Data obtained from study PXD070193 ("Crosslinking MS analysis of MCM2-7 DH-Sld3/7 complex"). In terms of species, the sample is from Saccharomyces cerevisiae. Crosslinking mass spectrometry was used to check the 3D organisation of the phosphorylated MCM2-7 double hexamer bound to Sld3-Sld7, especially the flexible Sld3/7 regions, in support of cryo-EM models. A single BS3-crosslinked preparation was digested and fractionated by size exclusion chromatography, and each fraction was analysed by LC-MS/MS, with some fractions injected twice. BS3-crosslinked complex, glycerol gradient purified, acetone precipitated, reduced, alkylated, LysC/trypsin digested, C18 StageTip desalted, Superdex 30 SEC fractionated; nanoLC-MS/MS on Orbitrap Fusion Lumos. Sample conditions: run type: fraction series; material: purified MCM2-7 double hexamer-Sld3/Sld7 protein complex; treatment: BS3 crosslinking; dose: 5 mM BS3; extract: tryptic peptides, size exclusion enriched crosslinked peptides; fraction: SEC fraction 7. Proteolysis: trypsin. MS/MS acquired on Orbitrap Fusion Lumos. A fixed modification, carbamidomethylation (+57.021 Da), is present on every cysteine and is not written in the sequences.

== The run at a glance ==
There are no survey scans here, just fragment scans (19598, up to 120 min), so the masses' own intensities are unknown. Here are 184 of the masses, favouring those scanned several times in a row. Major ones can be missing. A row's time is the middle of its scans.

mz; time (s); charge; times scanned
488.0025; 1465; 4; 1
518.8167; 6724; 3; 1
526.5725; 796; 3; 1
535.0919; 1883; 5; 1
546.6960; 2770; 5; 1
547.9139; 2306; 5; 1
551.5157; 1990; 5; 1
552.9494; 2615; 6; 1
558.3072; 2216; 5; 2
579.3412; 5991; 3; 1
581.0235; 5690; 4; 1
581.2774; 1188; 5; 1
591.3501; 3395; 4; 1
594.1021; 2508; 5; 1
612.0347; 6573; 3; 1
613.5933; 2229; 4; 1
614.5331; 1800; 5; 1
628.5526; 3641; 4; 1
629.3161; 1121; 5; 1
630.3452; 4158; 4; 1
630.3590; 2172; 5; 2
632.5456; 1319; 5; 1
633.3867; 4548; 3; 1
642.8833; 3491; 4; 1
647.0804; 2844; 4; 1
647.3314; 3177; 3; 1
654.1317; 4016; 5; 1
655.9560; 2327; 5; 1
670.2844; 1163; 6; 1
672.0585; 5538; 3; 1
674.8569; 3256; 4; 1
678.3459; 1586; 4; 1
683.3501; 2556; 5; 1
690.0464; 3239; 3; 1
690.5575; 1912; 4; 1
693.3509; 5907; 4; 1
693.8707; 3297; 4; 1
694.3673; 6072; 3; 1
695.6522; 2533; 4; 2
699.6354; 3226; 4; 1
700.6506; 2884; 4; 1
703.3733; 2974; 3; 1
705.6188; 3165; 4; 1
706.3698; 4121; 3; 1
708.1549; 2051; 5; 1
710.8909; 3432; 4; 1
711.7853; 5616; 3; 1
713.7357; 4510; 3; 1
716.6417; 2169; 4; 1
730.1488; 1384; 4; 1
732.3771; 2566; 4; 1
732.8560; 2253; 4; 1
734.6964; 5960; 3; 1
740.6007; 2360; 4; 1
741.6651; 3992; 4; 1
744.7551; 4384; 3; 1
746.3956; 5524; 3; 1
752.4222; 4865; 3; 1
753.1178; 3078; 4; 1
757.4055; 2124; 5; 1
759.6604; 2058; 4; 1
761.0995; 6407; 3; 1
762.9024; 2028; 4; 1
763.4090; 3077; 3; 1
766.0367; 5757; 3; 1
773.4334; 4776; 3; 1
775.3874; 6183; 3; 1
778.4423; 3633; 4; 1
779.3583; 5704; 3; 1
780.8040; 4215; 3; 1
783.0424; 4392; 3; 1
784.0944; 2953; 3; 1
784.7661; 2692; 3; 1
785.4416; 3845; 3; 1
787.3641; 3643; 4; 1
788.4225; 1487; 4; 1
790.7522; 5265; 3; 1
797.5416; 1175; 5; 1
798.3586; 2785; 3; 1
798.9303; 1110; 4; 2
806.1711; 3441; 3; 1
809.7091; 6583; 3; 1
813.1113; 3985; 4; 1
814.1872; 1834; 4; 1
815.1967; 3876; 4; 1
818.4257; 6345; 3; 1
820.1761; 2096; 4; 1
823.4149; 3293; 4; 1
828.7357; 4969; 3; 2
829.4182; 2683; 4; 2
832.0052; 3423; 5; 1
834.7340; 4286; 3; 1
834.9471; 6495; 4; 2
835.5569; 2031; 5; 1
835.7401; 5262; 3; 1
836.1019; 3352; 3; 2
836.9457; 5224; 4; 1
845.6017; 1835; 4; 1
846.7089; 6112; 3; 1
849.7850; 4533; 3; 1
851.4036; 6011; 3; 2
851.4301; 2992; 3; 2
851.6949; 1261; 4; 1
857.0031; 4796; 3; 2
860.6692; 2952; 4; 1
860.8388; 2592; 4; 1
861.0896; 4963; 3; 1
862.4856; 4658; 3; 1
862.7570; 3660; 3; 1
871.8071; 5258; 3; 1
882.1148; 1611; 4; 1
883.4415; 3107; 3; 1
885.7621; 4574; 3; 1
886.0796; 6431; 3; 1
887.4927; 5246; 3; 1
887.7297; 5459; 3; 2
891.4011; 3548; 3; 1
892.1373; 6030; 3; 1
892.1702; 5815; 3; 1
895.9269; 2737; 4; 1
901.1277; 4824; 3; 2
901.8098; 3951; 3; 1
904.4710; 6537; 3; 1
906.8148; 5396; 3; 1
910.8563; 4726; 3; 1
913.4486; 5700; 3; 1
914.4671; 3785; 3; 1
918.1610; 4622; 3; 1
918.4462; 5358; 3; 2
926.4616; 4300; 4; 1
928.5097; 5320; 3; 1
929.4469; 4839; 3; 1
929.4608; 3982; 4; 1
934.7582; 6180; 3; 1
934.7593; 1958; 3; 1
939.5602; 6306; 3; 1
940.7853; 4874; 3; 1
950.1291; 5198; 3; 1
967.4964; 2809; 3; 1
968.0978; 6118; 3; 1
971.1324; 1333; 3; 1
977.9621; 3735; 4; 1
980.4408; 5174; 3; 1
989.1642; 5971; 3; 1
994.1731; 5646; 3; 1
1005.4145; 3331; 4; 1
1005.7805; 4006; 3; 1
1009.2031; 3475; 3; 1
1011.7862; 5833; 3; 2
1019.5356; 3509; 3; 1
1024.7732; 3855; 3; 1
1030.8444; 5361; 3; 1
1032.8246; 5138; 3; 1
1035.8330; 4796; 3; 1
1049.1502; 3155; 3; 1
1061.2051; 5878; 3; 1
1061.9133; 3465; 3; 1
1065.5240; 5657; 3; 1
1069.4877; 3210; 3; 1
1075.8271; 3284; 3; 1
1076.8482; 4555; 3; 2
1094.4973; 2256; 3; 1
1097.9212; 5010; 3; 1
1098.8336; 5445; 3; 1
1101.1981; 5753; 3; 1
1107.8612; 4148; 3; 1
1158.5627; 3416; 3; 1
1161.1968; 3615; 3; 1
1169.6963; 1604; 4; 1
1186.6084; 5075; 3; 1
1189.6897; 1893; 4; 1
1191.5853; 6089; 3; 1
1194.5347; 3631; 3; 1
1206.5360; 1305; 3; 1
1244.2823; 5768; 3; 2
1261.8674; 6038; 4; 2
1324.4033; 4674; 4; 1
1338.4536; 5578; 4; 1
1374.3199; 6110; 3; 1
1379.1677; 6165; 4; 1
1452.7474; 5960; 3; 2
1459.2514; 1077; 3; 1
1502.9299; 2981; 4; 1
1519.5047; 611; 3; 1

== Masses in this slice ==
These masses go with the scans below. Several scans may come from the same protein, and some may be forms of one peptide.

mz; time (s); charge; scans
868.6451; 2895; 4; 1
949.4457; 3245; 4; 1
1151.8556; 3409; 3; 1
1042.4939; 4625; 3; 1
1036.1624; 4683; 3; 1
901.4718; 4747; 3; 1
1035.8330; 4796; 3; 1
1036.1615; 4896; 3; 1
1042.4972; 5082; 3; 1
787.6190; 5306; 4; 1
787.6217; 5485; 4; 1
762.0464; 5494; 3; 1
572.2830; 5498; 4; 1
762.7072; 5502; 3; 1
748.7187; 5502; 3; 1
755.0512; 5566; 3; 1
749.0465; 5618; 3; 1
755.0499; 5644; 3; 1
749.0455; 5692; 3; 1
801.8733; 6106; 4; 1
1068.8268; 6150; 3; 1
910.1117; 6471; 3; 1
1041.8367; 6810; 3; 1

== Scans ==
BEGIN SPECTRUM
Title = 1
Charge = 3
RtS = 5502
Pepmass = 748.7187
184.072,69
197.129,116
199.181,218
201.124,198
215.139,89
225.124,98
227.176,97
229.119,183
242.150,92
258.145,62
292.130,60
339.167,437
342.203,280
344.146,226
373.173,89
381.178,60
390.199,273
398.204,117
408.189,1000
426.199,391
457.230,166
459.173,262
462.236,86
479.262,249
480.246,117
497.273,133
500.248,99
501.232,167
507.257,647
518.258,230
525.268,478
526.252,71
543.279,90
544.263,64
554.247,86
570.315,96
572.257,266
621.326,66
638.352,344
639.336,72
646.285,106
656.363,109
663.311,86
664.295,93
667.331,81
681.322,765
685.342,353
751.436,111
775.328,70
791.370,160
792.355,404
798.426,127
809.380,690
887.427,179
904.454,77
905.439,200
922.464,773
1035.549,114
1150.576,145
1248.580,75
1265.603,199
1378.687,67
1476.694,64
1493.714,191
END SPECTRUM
Sequence: ELNS(-18.01)VIIDLDDILQYQNEK - 0.55; or E(-18.01)LNSVIIDLDDILQYQNEK - 0.20; or ELNSVIID(-18.01)LDDILQYQNEK - 0.10
Too few site-determining ions to place the modification firmly.
Protein: DNA replication licensing factor MCM7 (MCM7, P38132)
Labelled peaks, assuming the first: 408.189 b4-H2O, 922.464 y7, 681.322 y5, 809.380 y6, 507.257 b5-H2O, 525.268 b5, 339.167 b3-H2O, 792.355 y6-NH3, 426.199 b4, 638.352 b6, 342.203 int. IID, 390.199 y3, 459.173 int. DLDD, 518.258 y4, 344.146 int. DLD, 199.181 int. II-CO, 905.439 y7-NH3, 1265.603 y10, 201.124 int. ID-CO, 1493.714 y12, 229.119 int. ID, 501.232 y4-NH3, 457.230 int. IDLD, 791.370 y6-H2O, 1150.576 y9, 497.273 a5, 398.204 a4, 1035.549 y8, 751.436 b7, 500.248 y4-H2O, 225.124 b2-H2O, 227.176 int. II, 664.295 y5-NH3, 242.150 int. LQ, 373.173 y3-NH3, 215.139 a2, 663.311 y5-H2O, 904.454 y7-H2O, 1248.580 y10-NH3, 184.072 int. NS(-18.01), 1378.687 y11, 621.326 b6-NH3, 1476.694 y12-NH3, 258.145 y2-H2O, 292.130 int. QY

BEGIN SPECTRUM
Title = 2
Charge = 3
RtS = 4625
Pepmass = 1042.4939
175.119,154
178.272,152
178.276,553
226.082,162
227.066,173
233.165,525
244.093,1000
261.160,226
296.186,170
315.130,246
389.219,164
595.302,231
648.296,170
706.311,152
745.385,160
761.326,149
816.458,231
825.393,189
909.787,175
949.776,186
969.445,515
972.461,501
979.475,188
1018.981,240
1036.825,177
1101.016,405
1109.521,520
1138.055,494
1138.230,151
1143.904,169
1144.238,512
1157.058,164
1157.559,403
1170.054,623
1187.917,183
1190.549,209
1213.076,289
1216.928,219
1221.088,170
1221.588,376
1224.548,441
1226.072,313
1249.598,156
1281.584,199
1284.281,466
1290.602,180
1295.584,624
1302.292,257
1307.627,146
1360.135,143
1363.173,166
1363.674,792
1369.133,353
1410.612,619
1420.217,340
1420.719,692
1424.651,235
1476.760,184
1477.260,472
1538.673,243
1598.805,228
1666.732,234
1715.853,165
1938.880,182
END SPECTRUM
Sequence: FLQGTQADDLVSAIQQN(+0.98)AN(+0.98)HFTELFCR - 0.98
Protein: DNA replication licensing factor MCM7 (MCM7, P38132)
Labelled peaks: 1295.584 y10, 1410.612 y11, 233.165 a2, 1109.521 y8, 969.445 y16++, 972.461 y7, 1224.548 y9, 1369.133 y24++, 1226.072 y21++, 315.130 int. QAD, 1538.673 y12, 1018.981 y17++, 1424.651 y25-NH3++, 1666.732 y13, 595.302 y4, 261.160 b2, 1190.549 y20++, 1281.584 y22-NH3++, 825.393 y6, 1036.825 prec-NH3+++, 648.296 y10++, 1715.853 b16, 389.219 b3, 175.119 y1, 761.326 y12-NH3++, 1360.135 y24-H2O++

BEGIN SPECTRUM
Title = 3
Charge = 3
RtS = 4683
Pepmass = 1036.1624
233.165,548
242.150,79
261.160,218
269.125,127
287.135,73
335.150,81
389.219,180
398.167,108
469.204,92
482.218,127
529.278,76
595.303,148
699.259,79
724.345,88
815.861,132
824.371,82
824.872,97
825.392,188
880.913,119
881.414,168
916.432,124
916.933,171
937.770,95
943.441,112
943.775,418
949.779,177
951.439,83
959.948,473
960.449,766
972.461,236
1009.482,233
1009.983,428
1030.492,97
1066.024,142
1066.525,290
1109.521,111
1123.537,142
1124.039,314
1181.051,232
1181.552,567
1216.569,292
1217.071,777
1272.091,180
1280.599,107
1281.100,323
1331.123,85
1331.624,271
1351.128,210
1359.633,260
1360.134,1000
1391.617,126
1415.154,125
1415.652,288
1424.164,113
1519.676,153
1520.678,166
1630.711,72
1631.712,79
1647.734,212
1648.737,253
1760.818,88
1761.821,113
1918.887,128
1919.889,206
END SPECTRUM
Sequence: FLQGTQADDLVSAIQQN(-17.03)ANHFTELFCR - 0.35; or FLQGTQADDLVSAIQQNAN(-17.03)HFTELFCR - 0.35
Too few site-determining ions to place the modification firmly.
Protein: DNA replication licensing factor MCM7 (MCM7, P38132), if the peptide is right
Labelled peaks, assuming the first: 1217.071 y21++ isotope, 960.449 y16++ isotope, 1181.552 y20++ isotope, 233.165 a2, 959.948 y16++, 1009.983 y17++ isotope, 1124.039 y19++ isotope, 1216.569 y21++, 1066.525 y18++ isotope, 1415.652 y25-NH3++ isotope, 1359.633 y24++, 1648.737 y13 isotope, 972.461 y7, 1009.482 y17++, 1181.051 y20++, 261.160 b2, 1647.734 y13, 1351.128 y24-NH3++, 1919.889 y16 isotope, 825.392 y6, 1272.091 y22-NH3++, 389.219 b3, 916.933 y15++ isotope, 881.414 y14++ isotope, 1520.678 y12 isotope, 1519.676 y12, 595.303 y4, 1123.537 y19++, 1066.024 y18++, 815.861 y13-NH3++, 1918.887 y16, 482.218 y3, 269.125 int. QGT-H2O, 1391.617 y11, 1415.154 y25-NH3++, 916.432 y15++, 880.913 y14++, 1761.821 y14 isotope, 1109.521 y8, 1280.599 y22++, 1030.492 prec-NH3+++, 824.872 y13++ isotope, 1760.818 y14, 724.345 y5, 1331.123 y23++, 951.439 y16-NH3++, 824.371 y13++, 335.150 y2, 242.150 int. LQ, 1631.712 y13-NH3 isotope, 529.278 b5-H2O, 287.135 int. QGT, 1630.711 y13-NH3

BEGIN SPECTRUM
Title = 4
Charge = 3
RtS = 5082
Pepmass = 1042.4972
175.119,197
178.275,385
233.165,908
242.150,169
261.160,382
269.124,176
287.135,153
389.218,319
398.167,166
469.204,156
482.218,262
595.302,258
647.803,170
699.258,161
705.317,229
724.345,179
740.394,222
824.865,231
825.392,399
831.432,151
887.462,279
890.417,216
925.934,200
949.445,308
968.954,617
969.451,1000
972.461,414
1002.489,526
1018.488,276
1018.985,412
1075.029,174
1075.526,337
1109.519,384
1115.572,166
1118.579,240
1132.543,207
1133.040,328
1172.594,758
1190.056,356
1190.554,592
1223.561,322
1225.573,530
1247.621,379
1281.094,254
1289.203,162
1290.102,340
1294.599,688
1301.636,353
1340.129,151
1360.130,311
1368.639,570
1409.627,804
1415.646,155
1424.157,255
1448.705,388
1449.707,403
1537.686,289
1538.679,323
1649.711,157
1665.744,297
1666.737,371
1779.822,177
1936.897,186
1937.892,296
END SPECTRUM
Sequence: FLQGTQADDLVSAIQQN(+0.98)ANHFTELFCR picked at isotope +1 - 0.90
Protein: DNA replication licensing factor MCM7 (MCM7, P38132)
Labelled peaks: 969.451 y16++ isotope, 233.165 a2, 1409.627 y11, 1294.599 y10, 968.954 y16++, 1190.554 y20++ isotope, 1368.639 y24++, 1225.573 y21++, 972.461 y7, 1018.985 y17++ isotope, 825.392 y6, 1109.519 y8, 261.160 b2, 1666.737 y13 isotope, 1190.056 y20++, 1075.526 y18++ isotope, 1133.040 y19++ isotope, 1538.679 y12 isotope, 1223.561 y9, 389.218 b3, 1360.130 y24-NH3++, 1665.744 y13, 1937.892 y16 isotope, 1537.686 y12, 1018.488 y17++, 482.218 y3, 595.302 y4, 1424.157 y25-NH3++, 1281.094 y22-NH3++, 824.865 y13-NH3++, 705.317 y11++, 1132.543 y19++, 175.119 y1, 1936.897 y16, 724.345 y5, 269.124 int. QGT-H2O, 1075.029 y18++, 647.803 y10++, 242.150 int. LQ, 287.135 int. QGT, 1340.129 y23++

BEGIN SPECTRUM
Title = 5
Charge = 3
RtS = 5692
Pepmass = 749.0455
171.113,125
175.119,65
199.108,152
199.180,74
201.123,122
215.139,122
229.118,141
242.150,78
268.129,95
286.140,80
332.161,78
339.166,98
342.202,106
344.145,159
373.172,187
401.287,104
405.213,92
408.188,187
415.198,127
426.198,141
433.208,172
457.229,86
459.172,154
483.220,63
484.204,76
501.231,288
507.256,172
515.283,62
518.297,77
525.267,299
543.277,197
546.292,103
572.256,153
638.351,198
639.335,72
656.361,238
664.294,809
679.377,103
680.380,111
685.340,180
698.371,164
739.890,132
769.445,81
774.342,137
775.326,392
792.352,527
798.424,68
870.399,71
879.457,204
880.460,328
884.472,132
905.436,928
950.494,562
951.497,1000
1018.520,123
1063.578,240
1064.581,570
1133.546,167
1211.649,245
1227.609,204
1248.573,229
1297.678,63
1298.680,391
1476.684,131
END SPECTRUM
Sequence: ELNSVIIDLDDILQYQN(-17.03)EK - 0.70
Protein: DNA replication licensing factor MCM7 (MCM7, P38132), if the peptide is right
Labelled peaks: 905.436 y7, 664.294 y5, 792.352 y6, 775.326 y6-NH3, 525.267 b5-H2O, 501.231 y4, 656.361 b6, 1248.573 y10, 1227.609 b11, 638.351 b6-H2O, 543.277 b5, 373.172 y3, 1133.546 y9, 344.145 int. DLD, 459.172 int. DLDD, 426.198 b4-H2O, 229.118 int. ID, 774.342 y6-H2O, 884.472 b8, 1476.684 y12, 1018.520 y8, 201.123 int. ID-CO, 215.139 a2, 342.202 int. IID, 339.166 b3-H2O, 405.213 int. LQY, 457.229 int. IDLD, 769.445 b7, 242.150 int. LQ, 518.297 int. ILQY, 484.204 y4-NH3, 639.335 b6-NH3, 483.220 y4-H2O, 515.283 a5

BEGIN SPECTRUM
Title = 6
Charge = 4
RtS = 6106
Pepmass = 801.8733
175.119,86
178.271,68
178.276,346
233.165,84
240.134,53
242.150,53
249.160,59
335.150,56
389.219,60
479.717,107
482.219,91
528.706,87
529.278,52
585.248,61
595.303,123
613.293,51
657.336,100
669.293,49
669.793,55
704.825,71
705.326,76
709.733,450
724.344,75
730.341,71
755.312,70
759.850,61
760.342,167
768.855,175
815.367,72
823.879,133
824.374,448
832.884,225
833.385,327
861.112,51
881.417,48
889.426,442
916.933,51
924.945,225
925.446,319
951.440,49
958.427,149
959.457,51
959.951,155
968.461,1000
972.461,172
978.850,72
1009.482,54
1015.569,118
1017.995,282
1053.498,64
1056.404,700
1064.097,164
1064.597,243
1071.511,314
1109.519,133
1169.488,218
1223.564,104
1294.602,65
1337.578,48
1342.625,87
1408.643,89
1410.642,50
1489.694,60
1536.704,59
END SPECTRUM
Sequence: FLQGT(+79.97)QADDLVSAIQQNANHFTELFCR picked at isotope +1 - 0.99
Protein: DNA replication licensing factor MCM7 (MCM7, P38132)
Labelled peaks: 968.461 y16++, 1056.404 b9, 824.374 y13-NH3++, 889.426 y14++, 833.385 y13++ isotope, 925.446 y15++ isotope, 1071.511 b10-H3PO4, 1017.995 y17++, 832.884 y13++, 924.945 y15++, 1169.488 b10, 768.855 y12++, 972.461 y7, 760.342 y12-NH3++, 959.951 y16-NH3++, 958.427 b9-H3PO4, 1109.519 y8, 823.879 y13-H2O++, 595.303 y4, 1223.564 y9, 657.336 b6-H3PO4, 482.219 y3, 1408.643 y11, 175.119 y1, 233.165 a2, 705.326 y11++ isotope, 724.344 y5, 704.825 y11++, 755.312 b6, 1294.602 y10, 759.850 y12-H2O++, 389.219 b3, 1536.704 y12, 335.150 y2, 1009.482 y17-NH3++, 242.150 int. LQ, 529.278 b5-H3PO4, 959.457 y16-H2O++, 1337.578 b12-H2O

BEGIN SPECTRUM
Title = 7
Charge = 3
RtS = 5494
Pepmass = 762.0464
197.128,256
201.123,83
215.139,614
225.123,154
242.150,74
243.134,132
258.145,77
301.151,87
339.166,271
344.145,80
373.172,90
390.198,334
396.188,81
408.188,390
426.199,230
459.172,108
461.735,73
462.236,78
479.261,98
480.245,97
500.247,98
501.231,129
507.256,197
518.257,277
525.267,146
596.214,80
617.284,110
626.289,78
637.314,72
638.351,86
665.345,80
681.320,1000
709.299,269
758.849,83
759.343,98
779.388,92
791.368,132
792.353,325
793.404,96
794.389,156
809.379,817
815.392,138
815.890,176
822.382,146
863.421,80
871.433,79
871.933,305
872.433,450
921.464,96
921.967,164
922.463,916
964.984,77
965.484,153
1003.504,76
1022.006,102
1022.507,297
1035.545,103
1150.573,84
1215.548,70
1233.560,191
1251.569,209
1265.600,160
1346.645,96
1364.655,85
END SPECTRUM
Sequence: ELNSVIIDLDDILQYQNEK, carrying a sodium ion in place of a proton (+21.982 Da) at an undetermined site - 0.90
Protein: DNA replication licensing factor MCM7 (MCM7, P38132)
Labelled peaks: 681.320 y5, 922.463 y7, 809.379 y6, 215.139 a2, 390.198 y3, 792.353 y6-NH3, 518.257 y4, 339.166 b3-H2O, 426.199 b4-H2O, 1265.600 y10, 225.123 b2-H2O, 525.267 b5-H2O, 791.368 y6-H2O, 243.134 b2, 501.231 y4-NH3, 1035.545 y8, 500.247 y4-H2O, 373.172 y3-NH3, 301.151 int. NSV, 638.351 b6-H2O, 1150.573 y9, 396.188 y6-H2O++, 344.145 int. LDD, 871.433 y14++, 462.236 y7++ isotope, 258.145 y2-H2O, 242.150 int. LQ, 461.735 y7++

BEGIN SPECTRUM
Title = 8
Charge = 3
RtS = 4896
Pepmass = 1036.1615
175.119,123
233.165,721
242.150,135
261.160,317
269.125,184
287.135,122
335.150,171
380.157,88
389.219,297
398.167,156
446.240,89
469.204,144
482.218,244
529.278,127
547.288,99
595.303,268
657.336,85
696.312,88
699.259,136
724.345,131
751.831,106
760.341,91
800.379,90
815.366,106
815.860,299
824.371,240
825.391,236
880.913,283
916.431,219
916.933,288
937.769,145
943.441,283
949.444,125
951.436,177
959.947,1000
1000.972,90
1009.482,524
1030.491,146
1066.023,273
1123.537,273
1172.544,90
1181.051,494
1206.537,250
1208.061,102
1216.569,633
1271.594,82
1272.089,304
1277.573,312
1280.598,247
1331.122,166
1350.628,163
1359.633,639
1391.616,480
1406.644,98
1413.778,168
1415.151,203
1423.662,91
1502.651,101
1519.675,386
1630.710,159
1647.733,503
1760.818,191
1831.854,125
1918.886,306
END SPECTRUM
Compared with scan 2, the neutral mass is about 19.00 Da lighter. Shared peaks include scan 2's b2, b3, y1, y4 and y6. Shifted by that mass, divided by the ion's charge: scan 2's y11 to 1391.616, y12 to 1519.675, y13 to 1647.733, y16++ to 959.947, y17++ to 1009.482.
Sequence: FLQGTQADDLVSAIQQNAN(-17.03)HFTELFCR - 0.70
Protein: DNA replication licensing factor MCM7 (MCM7, P38132), if the peptide is right
Labelled peaks: 959.947 y16++, 233.165 a2, 1359.633 y24++, 1216.569 y21++, 1009.482 y17++, 1647.733 y13, 1181.051 y20++, 1391.616 y11, 1519.675 y12, 261.160 b2, 1277.573 y10, 1918.886 y16, 1272.089 y22-NH3++, 815.860 y13-NH3++, 389.219 b3, 916.933 y15++ isotope, 880.913 y14++, 1066.023 y18++, 1123.537 y19++, 595.303 y4, 1206.537 y9, 1280.598 y22++, 482.218 y3, 824.371 y13++, 825.391 y6, 916.431 y15++, 1415.151 y25-NH3++, 1760.818 y14, 269.125 int. QGT-H2O, 951.436 y16-NH3++, 335.150 y2, 1331.122 y23++, 1350.628 y24-H2O++, 1630.710 y13-NH3, 1030.491 prec-NH3+++, 242.150 int. LQ, 724.345 y5, 529.278 b5-H2O, 949.444 y25+++, 1831.854 y15, 175.119 y1, 287.135 int. QGT, 751.831 y12-NH3++, 815.366 y13-H2O++, 1208.061 y21-NH3++, 1502.651 y12-NH3, 547.288 b5, 1423.662 y25++, 760.341 y12++, 1172.544 y20-NH3++, 1000.972 y17-NH3++, 446.240 b4, 696.312 y11++, 657.336 b6-H2O, 1271.594 y22-H2O++

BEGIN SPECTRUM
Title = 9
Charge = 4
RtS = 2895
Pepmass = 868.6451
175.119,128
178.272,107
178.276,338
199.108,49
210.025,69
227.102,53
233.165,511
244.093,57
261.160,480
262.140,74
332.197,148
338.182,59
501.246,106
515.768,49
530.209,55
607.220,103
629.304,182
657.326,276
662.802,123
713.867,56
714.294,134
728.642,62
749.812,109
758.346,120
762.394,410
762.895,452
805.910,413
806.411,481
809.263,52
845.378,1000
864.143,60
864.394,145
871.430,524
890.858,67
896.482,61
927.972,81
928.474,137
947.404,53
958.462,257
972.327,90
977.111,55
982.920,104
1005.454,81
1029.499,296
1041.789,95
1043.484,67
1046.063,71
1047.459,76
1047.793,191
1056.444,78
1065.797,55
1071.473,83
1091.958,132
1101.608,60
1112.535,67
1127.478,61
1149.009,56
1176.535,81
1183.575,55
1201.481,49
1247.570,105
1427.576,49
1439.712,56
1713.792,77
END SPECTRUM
Sequence: not identified

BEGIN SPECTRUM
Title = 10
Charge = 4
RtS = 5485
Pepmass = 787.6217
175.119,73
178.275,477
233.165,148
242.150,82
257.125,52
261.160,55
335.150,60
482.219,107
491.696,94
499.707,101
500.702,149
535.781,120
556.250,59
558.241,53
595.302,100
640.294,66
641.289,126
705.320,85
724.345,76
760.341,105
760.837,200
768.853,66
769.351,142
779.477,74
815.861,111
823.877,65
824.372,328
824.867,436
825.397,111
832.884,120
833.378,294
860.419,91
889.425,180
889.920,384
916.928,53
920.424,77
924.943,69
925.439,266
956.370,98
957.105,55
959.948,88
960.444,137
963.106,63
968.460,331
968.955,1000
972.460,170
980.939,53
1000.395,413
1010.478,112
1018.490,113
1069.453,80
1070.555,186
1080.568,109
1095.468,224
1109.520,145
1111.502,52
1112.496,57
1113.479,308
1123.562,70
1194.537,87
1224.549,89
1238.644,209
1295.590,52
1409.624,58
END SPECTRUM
Relative to scan 2, this peptide measures about 22.00 Da heavier. The peaks in common include that scan's b2, y1, y4, y6, y7 and y8.
Sequence: FLQGTQADDLVSAIQQNANHFTELFCR plus an aluminium ion in place of three protons (+23.958 Da), site not determined - 0.90
Protein: DNA replication licensing factor MCM7 (MCM7, P38132)
Labelled peaks: 824.867 y13-NH3++ isotope, 1000.395 b9, 968.460 y16++, 824.372 y13-NH3++, 1113.479 b10, 1095.468 b10-H2O, 889.425 y14++, 972.460 y7, 233.165 a2, 1109.520 y8, 960.444 y16-NH3++ isotope, 832.884 y13++, 825.397 y6, 482.219 y3, 760.341 y12-NH3++, 595.302 y4, 959.948 y16-NH3++, 1194.537 b11-H2O, 920.424 y24+++, 724.345 y5, 175.119 y1, 924.943 y15++, 768.853 y12++, 823.877 y13-H2O++, 963.106 y25+++, 335.150 y2, 261.160 b2

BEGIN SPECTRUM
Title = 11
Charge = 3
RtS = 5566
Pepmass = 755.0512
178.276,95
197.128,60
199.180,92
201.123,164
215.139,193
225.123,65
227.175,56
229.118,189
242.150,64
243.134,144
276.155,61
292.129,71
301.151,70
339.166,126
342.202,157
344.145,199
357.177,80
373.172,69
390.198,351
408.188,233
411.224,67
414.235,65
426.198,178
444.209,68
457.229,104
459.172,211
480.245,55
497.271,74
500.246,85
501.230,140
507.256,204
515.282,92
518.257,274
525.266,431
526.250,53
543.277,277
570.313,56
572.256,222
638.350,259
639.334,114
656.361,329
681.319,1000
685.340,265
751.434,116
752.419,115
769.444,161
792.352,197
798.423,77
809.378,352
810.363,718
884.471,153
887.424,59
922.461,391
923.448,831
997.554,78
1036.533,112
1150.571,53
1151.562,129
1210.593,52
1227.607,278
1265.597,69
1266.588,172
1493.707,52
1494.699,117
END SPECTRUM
Relative to scan 7, this peptide measures about 20.99 Da lighter. The peaks in common include scan 7's b2, y3, y4 and y5.
Sequence: ELNSVIIDLDDILQ(+0.98)YQNEK - 0.90
Protein: DNA replication licensing factor MCM7 (MCM7, P38132)
Labelled peaks: 681.319 y5, 923.448 y7, 810.363 y6, 525.266 b5-H2O, 390.198 y3, 656.361 b6, 1227.607 b11, 543.277 b5, 518.257 y4, 638.350 b6-H2O, 459.172 int. DLDD, 344.145 int. DLD, 792.352 y6-H2O, 215.139 a2, 229.118 int. ID, 426.198 b4-H2O, 1266.588 y10, 201.123 int. ID-CO, 769.444 b7, 342.202 int. IID, 884.471 b8, 243.134 b2, 501.230 y4-NH3, 1151.562 y9, 339.166 b3-H2O, 1494.699 y12, 751.434 b7-H2O, 752.419 b7-NH3, 639.334 b6-NH3, 1036.533 y8, 457.229 int. IDLD, 515.282 a5, 199.180 int. II-CO, 500.246 y4-H2O, 357.177 b3, 997.554 b9, 292.129 int. YQ, 301.151 int. NSV, 373.172 y3-NH3, 444.209 b4, 225.123 b2-H2O, 414.235 int. LNSV, 276.155 y2, 227.175 int. II, 526.250 b5-NH3, 1210.593 b11-NH3

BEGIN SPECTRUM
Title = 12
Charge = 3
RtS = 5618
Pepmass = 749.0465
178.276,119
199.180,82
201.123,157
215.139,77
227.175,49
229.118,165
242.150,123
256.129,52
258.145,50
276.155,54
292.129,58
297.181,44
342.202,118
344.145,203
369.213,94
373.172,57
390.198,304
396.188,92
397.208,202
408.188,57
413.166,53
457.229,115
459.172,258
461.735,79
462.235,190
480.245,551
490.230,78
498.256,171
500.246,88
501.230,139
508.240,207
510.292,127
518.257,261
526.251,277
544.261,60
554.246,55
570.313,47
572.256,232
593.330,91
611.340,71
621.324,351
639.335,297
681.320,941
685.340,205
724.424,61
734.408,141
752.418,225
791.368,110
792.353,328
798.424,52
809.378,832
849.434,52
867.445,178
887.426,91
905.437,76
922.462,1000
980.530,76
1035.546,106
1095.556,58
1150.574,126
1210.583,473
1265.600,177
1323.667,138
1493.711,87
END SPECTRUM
Against scan 11, this peptide measures about 18.01 Da lighter. Recurring here: that scan's y2, y3, y4 and y5.
Sequence: ELN(-17.03)SVIIDLDDILQYQNEK - 0.70
Protein: DNA replication licensing factor MCM7 (MCM7, P38132), if the peptide is right
Labelled peaks: 922.462 y7, 681.320 y5, 809.378 y6, 1210.583 b11, 621.324 b6-H2O, 792.353 y6-NH3, 390.198 y3, 639.335 b6, 526.251 b5, 518.257 y4, 459.172 int. DLDD, 752.418 b7, 508.240 b5-H2O, 344.145 int. DLD, 397.208 int. LN(-17.03)SV, 867.445 b8, 1265.600 y10, 498.256 a5, 229.118 int. ID, 201.123 int. ID-CO, 734.408 b7-H2O, 501.230 y4-NH3, 1323.667 b12, 1150.574 y9, 242.150 int. LQ, 342.202 int. IID, 457.229 int. IDLD, 791.368 y6-H2O, 1035.546 y8, 396.188 y6-H2O++, 500.246 y4-H2O, 1493.711 y12, 199.180 int. II-CO, 461.735 y7++, 215.139 a2, 905.437 y7-NH3, 980.530 b9, 611.340 a6, 724.424 a7, 1095.556 b10, 292.129 int. QY, 373.172 y3-NH3, 276.155 y2, 849.434 b8-H2O, 258.145 y2-H2O, 227.175 int. II

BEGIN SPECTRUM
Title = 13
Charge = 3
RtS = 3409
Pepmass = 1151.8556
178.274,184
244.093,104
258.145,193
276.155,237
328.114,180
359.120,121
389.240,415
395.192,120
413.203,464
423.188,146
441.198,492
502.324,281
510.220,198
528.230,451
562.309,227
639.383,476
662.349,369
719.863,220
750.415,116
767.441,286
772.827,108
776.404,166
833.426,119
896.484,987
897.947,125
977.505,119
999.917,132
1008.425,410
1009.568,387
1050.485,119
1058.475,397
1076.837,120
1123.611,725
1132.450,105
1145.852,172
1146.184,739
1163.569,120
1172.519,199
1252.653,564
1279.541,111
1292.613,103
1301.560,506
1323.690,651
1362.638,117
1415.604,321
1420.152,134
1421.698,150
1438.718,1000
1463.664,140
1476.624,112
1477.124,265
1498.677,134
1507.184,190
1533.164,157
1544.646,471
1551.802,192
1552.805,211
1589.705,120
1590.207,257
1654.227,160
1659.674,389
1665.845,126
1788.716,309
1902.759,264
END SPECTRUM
Sequence: (-17.03)-QDTLSSDATRNENEDENLDAENIEQHLLEK - 0.99
Protein: DNA replication licensing factor MCM7 (MCM7, P38132)
Labelled peaks: 1438.718 y12, 896.484 y7, 1146.184 prec-NH3+++, 1123.611 y9, 1323.690 y11, 1252.653 y10, 1301.560 b12, 441.198 b4, 639.383 y5, 1544.646 b14, 413.203 a4, 528.230 b5, 389.240 y3, 1008.425 b18++, 1058.475 b10, 1659.674 b15, 1009.568 y8, 662.349 y11++, 1415.604 b13, 1788.716 b16, 767.441 y6, 502.324 y4, 1477.124 b26++ isotope, 1902.759 b17, 1590.207 b28++ isotope, 276.155 y2, 562.309 y9++, 719.863 y12++, 1552.805 y13 isotope, 1172.519 b11, 510.220 b5-H2O, 258.145 y2-H2O, 1551.802 y13, 1507.184 y26++, 328.114 b3, 1145.852 prec-H2O+++, 776.404 y13++, 1654.227 b29++, 1533.164 b27++, 1421.698 y12-NH3, 423.188 b4-H2O, 1463.664 y25++, 1498.677 y26-NH3++, 1420.152 y24++, 999.917 b18-NH3++, 1665.845 y14, 897.947 y15++, 359.120 int. NED, 1589.705 b28++, 833.426 y14++, 1362.638 y23++, 750.415 y6-NH3, 1476.624 b26++, 1279.541 b23++, 772.827 b14++, 244.093 int. NE

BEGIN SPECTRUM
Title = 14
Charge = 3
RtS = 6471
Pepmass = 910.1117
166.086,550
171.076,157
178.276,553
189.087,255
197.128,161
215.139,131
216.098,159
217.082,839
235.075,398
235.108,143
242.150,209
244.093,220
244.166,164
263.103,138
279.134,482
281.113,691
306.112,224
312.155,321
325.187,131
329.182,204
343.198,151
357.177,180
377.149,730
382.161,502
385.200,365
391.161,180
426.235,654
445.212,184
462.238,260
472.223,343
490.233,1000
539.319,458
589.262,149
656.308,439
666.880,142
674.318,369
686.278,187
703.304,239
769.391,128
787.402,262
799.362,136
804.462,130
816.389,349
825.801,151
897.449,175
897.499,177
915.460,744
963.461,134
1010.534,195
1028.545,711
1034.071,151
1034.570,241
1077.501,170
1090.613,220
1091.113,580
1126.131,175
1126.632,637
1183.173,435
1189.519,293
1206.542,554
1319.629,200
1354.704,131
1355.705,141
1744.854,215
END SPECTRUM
Sequence: M(+15.99)SAALPSIQLPVDYNNLFNEITDF - 0.90
Protein: DNA replication licensing factor MCM7 (MCM7, P38132)
Labelled peaks: 490.233 b5, 915.460 b9, 377.149 b4, 1028.545 b10, 281.113 y2, 426.235 b5-CH4SO, 166.086 y1, 382.161 y3, 539.319 int. PSIQL, 656.308 b7-H2O, 235.075 b2, 674.318 b7, 472.223 b5-H2O, 312.155 int. PVD, 787.402 b8, 462.238 a5, 703.304 int. PVDYNN, 306.112 b3, 329.182 int. SIQ, 1010.534 b10-H2O, 357.177 int. NEI, 391.161 int. FNE, 897.449 b9-H2O, 171.076 b2-CH4SO, 343.198 int. SAAL, 589.262 int. PVDYN, 263.103 y2-H2O, 769.391 b8-H2O

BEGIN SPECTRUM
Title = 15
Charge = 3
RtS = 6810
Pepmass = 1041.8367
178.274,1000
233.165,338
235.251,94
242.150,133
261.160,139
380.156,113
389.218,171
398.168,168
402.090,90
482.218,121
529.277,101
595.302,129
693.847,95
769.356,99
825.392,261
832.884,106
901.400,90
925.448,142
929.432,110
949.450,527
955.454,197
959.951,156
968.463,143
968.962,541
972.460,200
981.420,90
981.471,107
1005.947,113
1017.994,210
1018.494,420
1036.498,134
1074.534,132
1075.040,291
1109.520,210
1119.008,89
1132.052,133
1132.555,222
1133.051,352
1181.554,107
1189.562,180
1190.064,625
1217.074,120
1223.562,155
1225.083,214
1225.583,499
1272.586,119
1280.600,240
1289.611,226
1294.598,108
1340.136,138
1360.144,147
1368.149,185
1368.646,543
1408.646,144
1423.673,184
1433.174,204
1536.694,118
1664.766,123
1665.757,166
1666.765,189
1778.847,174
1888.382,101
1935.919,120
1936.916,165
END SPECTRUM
Compared with scan 2, this peptide measures about 1.97 Da lighter. The peaks in common include that scan's b2, b3, y4, y6, y7 and y8. Shifted by that mass, divided by the ion's charge: that scan's y11 to 1408.646, y12 to 1536.694, y13 to 1664.766, y16++ to 968.463, y17++ to 1017.994.
Sequence: FLQGTQADDLVSAIQQNANHFTELFCR - 0.99
Protein: DNA replication licensing factor MCM7 (MCM7, P38132)
Labelled peaks: 1368.646 y24++ isotope, 1225.583 y21++ isotope, 1018.494 y17++ isotope, 1133.051 y19++ 2nd isotope, 233.165 a2, 1075.040 y18++ isotope, 825.392 y6, 1280.600 y22-NH3++, 1132.555 y19++ isotope, 1225.083 y21++, 1109.520 y8, 1017.994 y17++, 972.460 y7, 1666.765 y13 2nd isotope, 1368.149 y24++, 1423.673 y25-NH3++, 1189.562 y20++, 389.218 b3, 1665.757 y13 isotope, 1936.916 y16 isotope, 959.951 y16-NH3++, 1223.562 y9, 1408.646 y11, 968.463 y16++, 261.160 b2, 1132.052 y19++, 1074.534 y18++, 595.302 y4, 1664.766 y13, 482.218 y3, 1935.919 y16, 1536.694 y12, 1294.598 y10, 832.884 y13++, 529.277 b5-H2O

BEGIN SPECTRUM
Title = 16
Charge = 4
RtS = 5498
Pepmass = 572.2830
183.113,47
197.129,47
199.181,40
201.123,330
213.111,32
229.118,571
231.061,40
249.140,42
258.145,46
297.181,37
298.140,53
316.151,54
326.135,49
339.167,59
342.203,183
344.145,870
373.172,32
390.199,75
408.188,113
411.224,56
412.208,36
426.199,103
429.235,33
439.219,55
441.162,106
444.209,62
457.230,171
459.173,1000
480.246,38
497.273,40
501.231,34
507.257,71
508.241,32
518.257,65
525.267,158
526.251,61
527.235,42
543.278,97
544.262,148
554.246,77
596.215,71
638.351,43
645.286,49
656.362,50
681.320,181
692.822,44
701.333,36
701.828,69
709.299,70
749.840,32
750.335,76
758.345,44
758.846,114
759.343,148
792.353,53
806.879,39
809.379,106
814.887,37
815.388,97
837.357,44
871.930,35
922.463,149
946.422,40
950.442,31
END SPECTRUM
Compared with scan 7, the neutral mass is about 1.99 Da heavier. Shared peaks include scan 7's y3, y4, y5, y6 and y7.
Sequence: ELNSVIIDLDDILQYQNEK and an aluminium ion in place of three protons (+23.958 Da), position not fixed by the fragments - 0.90
Protein: DNA replication licensing factor MCM7 (MCM7, P38132)
Labelled peaks: 344.145 int. DLD, 342.203 int. IID, 681.320 y5, 457.230 int. IDLD, 525.267 b5-H2O, 922.463 y7, 759.343 y12++, 809.379 y6, 426.199 b4-H2O, 543.278 b5, 750.335 y12-H2O++, 390.199 y3, 701.828 y11++, 518.257 y4, 444.209 b4, 526.251 b5-NH3, 339.167 b3-H2O, 792.353 y6-NH3, 656.362 b6, 645.286 y10++, 258.145 y2-H2O, 692.822 y11-H2O++, 638.351 b6-H2O, 806.879 y13-H2O++, 501.231 y4-NH3, 373.172 y3-NH3

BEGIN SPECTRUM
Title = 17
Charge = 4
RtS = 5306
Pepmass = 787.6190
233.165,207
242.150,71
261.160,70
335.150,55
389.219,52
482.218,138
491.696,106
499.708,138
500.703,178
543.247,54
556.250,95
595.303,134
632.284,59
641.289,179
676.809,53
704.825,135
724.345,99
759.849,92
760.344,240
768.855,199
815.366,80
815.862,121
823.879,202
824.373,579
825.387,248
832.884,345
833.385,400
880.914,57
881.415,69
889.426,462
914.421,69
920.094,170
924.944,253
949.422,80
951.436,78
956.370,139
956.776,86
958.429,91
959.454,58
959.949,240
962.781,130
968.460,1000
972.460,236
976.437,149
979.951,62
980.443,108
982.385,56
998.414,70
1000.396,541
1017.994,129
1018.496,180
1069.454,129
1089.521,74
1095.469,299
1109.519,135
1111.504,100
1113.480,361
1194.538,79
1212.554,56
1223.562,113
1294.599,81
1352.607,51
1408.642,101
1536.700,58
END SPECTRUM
The same precursor as scan 10, but 3 min earlier. A modification may sit on another residue here, which would move the fragments between the two sites. Recurring here: scan 10's y6, y7, y8, y12++, y13++, y14++, y15++ and y16++.
Sequence: FLQGTQADDLVSAIQQNANHFTELFCR, carrying an aluminium ion in place of three protons (+23.958 Da) at an undetermined site - 0.90
Protein: DNA replication licensing factor MCM7 (MCM7, P38132)
Labelled peaks: 968.460 y16++, 824.373 y13-NH3++, 1000.396 b9, 889.426 y14++, 833.385 y13++ isotope, 1113.480 b10, 832.884 y13++, 1095.469 b10-H2O, 924.944 y15++, 825.387 y6, 760.344 y12-NH3++, 959.949 y16-NH3++, 972.460 y7, 233.165 a2, 823.879 y13-H2O++, 768.855 y12++, 1018.496 y17++ isotope, 482.218 y3, 1109.519 y8, 704.825 y11++, 595.303 y4, 1017.994 y17++, 1223.562 y9, 1408.642 y11, 724.345 y5, 759.849 y12-H2O++, 1294.599 y10, 1194.538 b11-H2O, 242.150 int. LQ, 261.160 b2, 881.415 y14-NH3++ isotope, 1536.700 y12, 959.454 y16-H2O++, 880.914 y14-NH3++, 982.385 b9-H2O, 1212.554 b11, 335.150 y2, 389.219 b3, 1352.607 b13-H2O

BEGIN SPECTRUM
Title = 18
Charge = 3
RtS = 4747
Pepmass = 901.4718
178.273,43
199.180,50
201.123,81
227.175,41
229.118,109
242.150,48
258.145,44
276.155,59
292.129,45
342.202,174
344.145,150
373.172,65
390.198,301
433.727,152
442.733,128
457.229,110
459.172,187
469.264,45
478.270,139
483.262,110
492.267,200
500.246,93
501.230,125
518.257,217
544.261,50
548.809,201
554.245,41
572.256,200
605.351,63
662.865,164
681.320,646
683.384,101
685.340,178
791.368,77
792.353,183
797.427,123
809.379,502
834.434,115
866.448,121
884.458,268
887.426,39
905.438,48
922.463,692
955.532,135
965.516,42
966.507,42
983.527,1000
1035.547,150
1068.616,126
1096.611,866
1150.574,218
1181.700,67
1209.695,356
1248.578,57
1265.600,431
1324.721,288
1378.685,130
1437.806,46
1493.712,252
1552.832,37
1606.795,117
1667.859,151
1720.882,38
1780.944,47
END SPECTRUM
Compared with scan 16, the neutral mass is about 416.29 Da heavier. The peaks in common include that scan's y3, y4, y5, y6 and y7.
Sequence: VANRELNSVIIDLDDILQYQNEK - 0.99
Protein: DNA replication licensing factor MCM7 (MCM7, P38132)
Labelled peaks: 983.527 b9, 1096.611 b10, 922.463 y7, 681.320 y5, 809.379 y6, 1265.600 y10, 1209.695 b11, 390.198 y3, 1324.721 b12, 884.458 b8, 1493.712 y12, 1150.574 y9, 518.257 y4, 548.809 b10++, 492.267 b9++, 459.172 int. DLDD, 792.353 y6-NH3, 342.202 int. IID, 662.865 b12++, 433.727 b8-H2O++, 1667.859 b15, 344.145 int. DLD, 1035.547 y8, 955.532 a9, 1378.685 y11, 442.733 b8++, 1068.616 a10, 501.230 y4-NH3, 797.427 b7, 866.448 b8-H2O, 1606.795 y13, 834.434 b15++, 483.262 b9-H2O++, 457.229 int. IDLD, 229.118 int. ID, 683.384 b6, 500.246 y4-H2O, 201.123 int. ID-CO, 791.368 y6-H2O, 1181.700 a11, 373.172 y3-NH3, 605.351 b11++, 276.155 y2, 1248.578 y10-NH3, 199.180 int. II-CO, 242.150 int. LQ, 905.438 y7-NH3, 1780.944 b16, 1437.806 b13, 292.129 int. QY, 258.145 y2-H2O, 966.507 b9-NH3, 965.516 b9-H2O, 227.175 int. II, 1552.832 b14

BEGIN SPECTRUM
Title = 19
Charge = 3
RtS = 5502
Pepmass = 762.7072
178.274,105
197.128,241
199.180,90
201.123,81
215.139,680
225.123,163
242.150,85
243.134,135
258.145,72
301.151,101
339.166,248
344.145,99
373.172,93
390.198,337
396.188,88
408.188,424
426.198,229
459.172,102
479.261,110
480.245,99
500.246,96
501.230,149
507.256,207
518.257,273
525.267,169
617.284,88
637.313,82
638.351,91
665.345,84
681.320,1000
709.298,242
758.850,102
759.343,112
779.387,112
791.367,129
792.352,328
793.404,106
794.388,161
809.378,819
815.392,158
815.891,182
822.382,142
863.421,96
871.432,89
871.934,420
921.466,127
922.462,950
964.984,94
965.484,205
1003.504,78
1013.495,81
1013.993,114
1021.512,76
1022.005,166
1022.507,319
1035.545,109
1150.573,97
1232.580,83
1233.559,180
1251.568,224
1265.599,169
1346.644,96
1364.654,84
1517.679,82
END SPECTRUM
Same neutral mass as scan 16, at another charge and at about the same time. A modification may sit on another residue here, which would move the fragments between the two sites. Recurring here: that scan's y3, y4, y5, y6, y7 and y12++.
Sequence: ELNSVIIDLDDILQYQNEK plus an aluminium ion in place of three protons (+23.958 Da), site not determined - 0.90
Protein: DNA replication licensing factor MCM7 (MCM7, P38132)
Labelled peaks: 681.320 y5, 922.462 y7, 809.378 y6, 215.139 a2, 390.198 y3, 792.352 y6-NH3, 518.257 y4, 339.166 b3-H2O, 426.198 b4-H2O, 1251.568 b11, 1233.559 b11-H2O, 1265.599 y10, 525.267 b5-H2O, 225.123 b2-H2O, 501.230 y4-NH3, 243.134 b2, 791.367 y6-H2O, 1013.993 y17-H2O++ isotope, 759.343 y12++, 1035.545 y8, 301.151 int. NSV, 344.145 int. LDD, 1150.573 y9, 1346.644 b12-H2O, 863.421 y14-H2O++, 500.246 y4-H2O, 373.172 y3-NH3, 638.351 b6-H2O, 396.188 y6-H2O++, 242.150 int. LQ, 1364.654 b12, 1517.679 y12, 1013.495 y17-H2O++, 1003.504 b9-H2O, 1021.512 b9, 258.145 y2-H2O

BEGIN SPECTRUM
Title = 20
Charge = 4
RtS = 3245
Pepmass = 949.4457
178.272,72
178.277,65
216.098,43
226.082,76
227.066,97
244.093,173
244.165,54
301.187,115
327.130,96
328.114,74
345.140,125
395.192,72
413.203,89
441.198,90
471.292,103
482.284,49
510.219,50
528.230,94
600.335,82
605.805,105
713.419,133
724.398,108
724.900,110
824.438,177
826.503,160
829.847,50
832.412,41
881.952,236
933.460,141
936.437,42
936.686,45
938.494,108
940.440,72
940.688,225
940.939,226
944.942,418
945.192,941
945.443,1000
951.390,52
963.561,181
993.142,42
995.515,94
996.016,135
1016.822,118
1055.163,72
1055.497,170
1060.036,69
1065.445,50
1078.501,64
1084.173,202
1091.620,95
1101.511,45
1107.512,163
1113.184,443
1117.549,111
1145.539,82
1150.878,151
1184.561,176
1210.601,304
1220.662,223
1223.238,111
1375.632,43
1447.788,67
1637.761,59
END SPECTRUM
Sequence: QDTLSSDATRNENEDENLDAENIEQHLLEK(+42.01)GPK - 0.90
Protein: DNA replication licensing factor MCM7 (MCM7, P38132)
Labelled peaks: 945.443 prec-NH3++++ isotope, 945.192 prec-NH3++++, 1113.184 y29+++, 944.942 prec-H2O++++, 881.952 y15++, 1220.662 y10, 1084.173 y28+++, 963.561 y8, 824.438 y14++, 244.093 b2, 1055.497 y27+++ isotope, 826.503 y7, 1150.878 y30+++, 996.016 y17++ isotope, 713.419 y6, 345.140 b3, 1016.822 y26+++, 301.187 y3, 1117.549 y19++, 724.900 y12++ isotope, 938.494 y16++, 724.398 y12++, 471.292 y4, 227.066 b2-NH3, 327.130 b3-H2O, 1091.620 y9, 528.230 b5-NH3, 995.515 y17++, 441.198 b4-NH3, 600.335 y5, 226.082 b2-H2O, 328.114 b3-NH3, 1055.163 y27+++, 1060.036 y18++, 1447.788 y12, 244.165 y2, 951.390 b17-H2O++, 1065.445 b19-H2O++, 829.847 b15-H2O++, 482.284 y8++, 216.098 a2, 993.142 y25+++

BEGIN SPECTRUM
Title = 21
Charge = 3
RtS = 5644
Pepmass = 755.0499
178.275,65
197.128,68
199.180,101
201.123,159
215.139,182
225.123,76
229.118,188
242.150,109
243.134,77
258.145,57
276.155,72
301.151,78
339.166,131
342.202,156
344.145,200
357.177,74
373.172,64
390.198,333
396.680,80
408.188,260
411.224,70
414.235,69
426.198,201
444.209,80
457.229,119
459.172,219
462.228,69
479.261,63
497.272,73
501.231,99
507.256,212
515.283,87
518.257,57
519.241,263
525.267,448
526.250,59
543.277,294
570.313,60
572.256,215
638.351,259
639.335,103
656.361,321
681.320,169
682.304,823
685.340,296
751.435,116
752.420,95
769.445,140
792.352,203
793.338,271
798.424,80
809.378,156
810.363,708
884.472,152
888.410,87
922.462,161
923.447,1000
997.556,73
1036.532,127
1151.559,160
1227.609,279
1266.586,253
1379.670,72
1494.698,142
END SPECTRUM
Same precursor as scan 11. A modification may sit on another residue here, which would move the fragments between the two sites. Recurring here: scan 11's y2, y3, y6, y7, y8, y9, y10 and y12.
Sequence: ELNSVIIDLDDILQYQ(+0.98)NEK - 0.85; or ELNSVIIDLDDILQ(+0.98)YQNEK - 0.10
Too few site-determining ions to place the modification firmly.
Protein: DNA replication licensing factor MCM7 (MCM7, P38132)
Labelled peaks, assuming the first: 923.447 y7, 682.304 y5, 810.363 y6, 525.267 b5-H2O, 390.198 y3, 656.361 b6, 543.277 b5, 1227.609 b11, 793.338 y6-NH3, 519.241 y4, 638.351 b6-H2O, 1266.586 y10, 459.172 int. DLDD, 792.352 y6-H2O, 426.198 b4-H2O, 344.145 int. DLD, 229.118 int. ID, 215.139 a2, 1151.559 y9, 201.123 int. ID-CO, 342.202 int. IID, 884.472 b8, 1494.698 y12, 769.445 b7, 339.166 b3-H2O, 1036.532 y8, 457.229 int. IDLD, 751.435 b7-H2O, 242.150 int. LQ, 639.335 b6-NH3, 501.231 y4-H2O, 752.420 b7-NH3, 515.283 a5, 444.209 b4, 396.680 y6-H2O++, 301.151 int. NSV, 243.134 b2, 225.123 b2-H2O, 357.177 b3, 997.556 b9, 1379.670 y11, 276.155 y2, 462.228 y7++, 414.235 int. LNSV, 373.172 y3-NH3, 526.250 b5-NH3, 258.145 y2-H2O

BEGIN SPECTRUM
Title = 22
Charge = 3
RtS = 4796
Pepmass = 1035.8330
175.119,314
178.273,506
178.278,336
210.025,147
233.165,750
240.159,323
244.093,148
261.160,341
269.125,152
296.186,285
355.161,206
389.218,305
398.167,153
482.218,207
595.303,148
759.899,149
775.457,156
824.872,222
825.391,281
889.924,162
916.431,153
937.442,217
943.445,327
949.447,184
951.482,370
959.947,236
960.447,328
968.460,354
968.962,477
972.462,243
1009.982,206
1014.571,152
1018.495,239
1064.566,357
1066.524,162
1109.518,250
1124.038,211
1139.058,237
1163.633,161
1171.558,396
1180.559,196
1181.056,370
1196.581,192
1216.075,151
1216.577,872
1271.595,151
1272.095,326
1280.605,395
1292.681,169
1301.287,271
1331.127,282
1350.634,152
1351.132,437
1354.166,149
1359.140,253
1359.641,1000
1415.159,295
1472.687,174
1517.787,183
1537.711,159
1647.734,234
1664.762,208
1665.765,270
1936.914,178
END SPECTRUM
Sequence: FLQGTQAD(-18.01)DLVSAIQQNANHFTELFCR - 0.20; or FLQGTQADD(-18.01)LVSAIQQNANHFTELFCR - 0.20
Too few site-determining ions to place the modification firmly.
Protein: DNA replication licensing factor MCM7 (MCM7, P38132), if the peptide is right
Labelled peaks, assuming the first: 233.165 a2, 968.962 y16++ isotope, 1351.132 y24-NH3++ isotope, 1171.558 y20-H2O++, 1181.056 y20++ isotope, 968.460 y16++, 261.160 b2, 960.447 y16-NH3++ isotope, 1272.095 y22-NH3++ isotope, 175.119 y1, 389.218 b3, 825.391 y6, 1665.765 y13 isotope, 1359.140 y24++, 1109.518 y8, 972.462 y7, 959.947 y16-NH3++, 1647.734 y13-NH3, 1664.762 y13, 482.218 y3, 1180.559 y20++, 916.431 y15-NH3++, 398.167 int. TQAD(-18.01), 1350.634 y24-NH3++, 1216.075 y21++, 1271.595 y22-NH3++, 595.303 y4

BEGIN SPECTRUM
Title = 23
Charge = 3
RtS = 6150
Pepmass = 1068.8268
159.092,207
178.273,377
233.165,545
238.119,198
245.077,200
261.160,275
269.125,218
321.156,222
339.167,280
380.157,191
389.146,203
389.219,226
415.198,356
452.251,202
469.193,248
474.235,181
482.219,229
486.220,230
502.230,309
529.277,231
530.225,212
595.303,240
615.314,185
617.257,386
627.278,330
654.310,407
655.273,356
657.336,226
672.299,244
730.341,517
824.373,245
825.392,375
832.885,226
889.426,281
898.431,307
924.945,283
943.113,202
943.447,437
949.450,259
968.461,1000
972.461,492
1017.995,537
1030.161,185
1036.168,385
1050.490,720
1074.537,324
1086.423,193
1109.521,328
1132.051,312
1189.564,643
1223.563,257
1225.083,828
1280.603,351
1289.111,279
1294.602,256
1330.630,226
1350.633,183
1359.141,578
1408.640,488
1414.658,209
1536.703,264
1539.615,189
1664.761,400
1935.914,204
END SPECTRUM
Sequence: FLQGT(+79.97)QADDLVSAIQQNANHFTELFCR picked at isotope +1 - 0.99
Protein: DNA replication licensing factor MCM7 (MCM7, P38132)
Labelled peaks: 968.461 y16++, 1225.083 y21++, 1189.564 y20++, 1359.141 y24-H3PO4++, 233.165 a2, 1017.995 y17++, 972.461 y7, 1408.640 y11, 1664.761 y13, 825.392 y6, 1280.603 y22-NH3++, 1109.521 y8, 1074.537 y18++, 1132.051 y19++, 924.945 y15++, 889.426 y14++, 1289.111 y22++, 261.160 b2, 1536.703 y12, 1223.563 y9, 1294.602 y10, 824.373 y13-NH3++, 595.303 y4, 529.277 b5-H3PO4, 482.219 y3, 1330.630 y23-H3PO4++, 389.219 b3, 657.336 b6-H3PO4, 832.885 y13++, 1935.914 y16

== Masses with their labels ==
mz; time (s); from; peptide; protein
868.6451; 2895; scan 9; unlabelled; -
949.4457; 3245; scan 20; QDTLSSDATRNENEDENLDAENIEQHLLEK(+42.01)GPK; MCM7
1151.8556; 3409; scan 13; (-17.03)-QDTLSSDATRNENEDENLDAENIEQHLLEK; MCM7
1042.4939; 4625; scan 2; FLQGTQADDLVSAIQQN(+0.98)AN(+0.98)HFTELFCR; MCM7
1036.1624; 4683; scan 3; FLQGTQADDLVSAIQQN(-17.03)ANHFTELFCR (only a guess); MCM7, if the peptide is right
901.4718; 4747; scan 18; VANRELNSVIIDLDDILQYQNEK; MCM7
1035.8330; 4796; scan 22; FLQGTQAD(-18.01)DLVSAIQQNANHFTELFCR (only a guess); MCM7, if the peptide is right
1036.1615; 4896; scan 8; FLQGTQADDLVSAIQQNAN(-17.03)HFTELFCR (uncertain); MCM7, if the peptide is right
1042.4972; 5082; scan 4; FLQGTQADDLVSAIQQN(+0.98)ANHFTELFCR picked at isotope +1; MCM7
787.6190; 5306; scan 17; FLQGTQADDLVSAIQQNANHFTELFCR + an aluminium ion in place of three protons (+23.958 Da) (site open); MCM7
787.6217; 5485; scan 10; FLQGTQADDLVSAIQQNANHFTELFCR and an aluminium ion in place of three protons (+23.958 Da), position not fixed by the fragments; MCM7
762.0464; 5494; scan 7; ELNSVIIDLDDILQYQNEK plus a sodium ion in place of a proton (+21.982 Da), site not determined; MCM7
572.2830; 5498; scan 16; ELNSVIIDLDDILQYQNEK, carrying an aluminium ion in place of three protons (+23.958 Da) at an undetermined site; MCM7
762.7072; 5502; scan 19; ELNSVIIDLDDILQYQNEK with an aluminium ion in place of three protons (+23.958 Da); the site is not settled; MCM7
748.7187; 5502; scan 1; ELNS(-18.01)VIIDLDDILQYQNEK (site uncertain); MCM7
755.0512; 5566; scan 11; ELNSVIIDLDDILQ(+0.98)YQNEK; MCM7
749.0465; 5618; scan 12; ELN(-17.03)SVIIDLDDILQYQNEK (uncertain); MCM7, if the peptide is right
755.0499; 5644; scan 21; ELNSVIIDLDDILQYQ(+0.98)NEK (site uncertain); MCM7
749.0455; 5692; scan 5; ELNSVIIDLDDILQYQN(-17.03)EK (uncertain); MCM7, if the peptide is right
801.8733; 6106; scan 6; FLQGT(+79.97)QADDLVSAIQQNANHFTELFCR picked at isotope +1; MCM7
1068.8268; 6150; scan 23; FLQGT(+79.97)QADDLVSAIQQNANHFTELFCR picked at isotope +1; MCM7
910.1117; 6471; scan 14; M(+15.99)SAALPSIQLPVDYNNLFNEITDF; MCM7
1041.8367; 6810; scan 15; FLQGTQADDLVSAIQQNANHFTELFCR; MCM7

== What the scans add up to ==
- Scans 1, 2, 4, 6, 7, 10, 11, 13, 14, 15, 16, 17, 18, 19, 20, 21 and 23: 6 peptides of DNA replication licensing factor MCM7 (MCM7, P38132). These scans cover residues 1-24, 30-62 and 70-119 of its 845 residues. Scans 3, 5, 8, 12 and 22 may belong here too.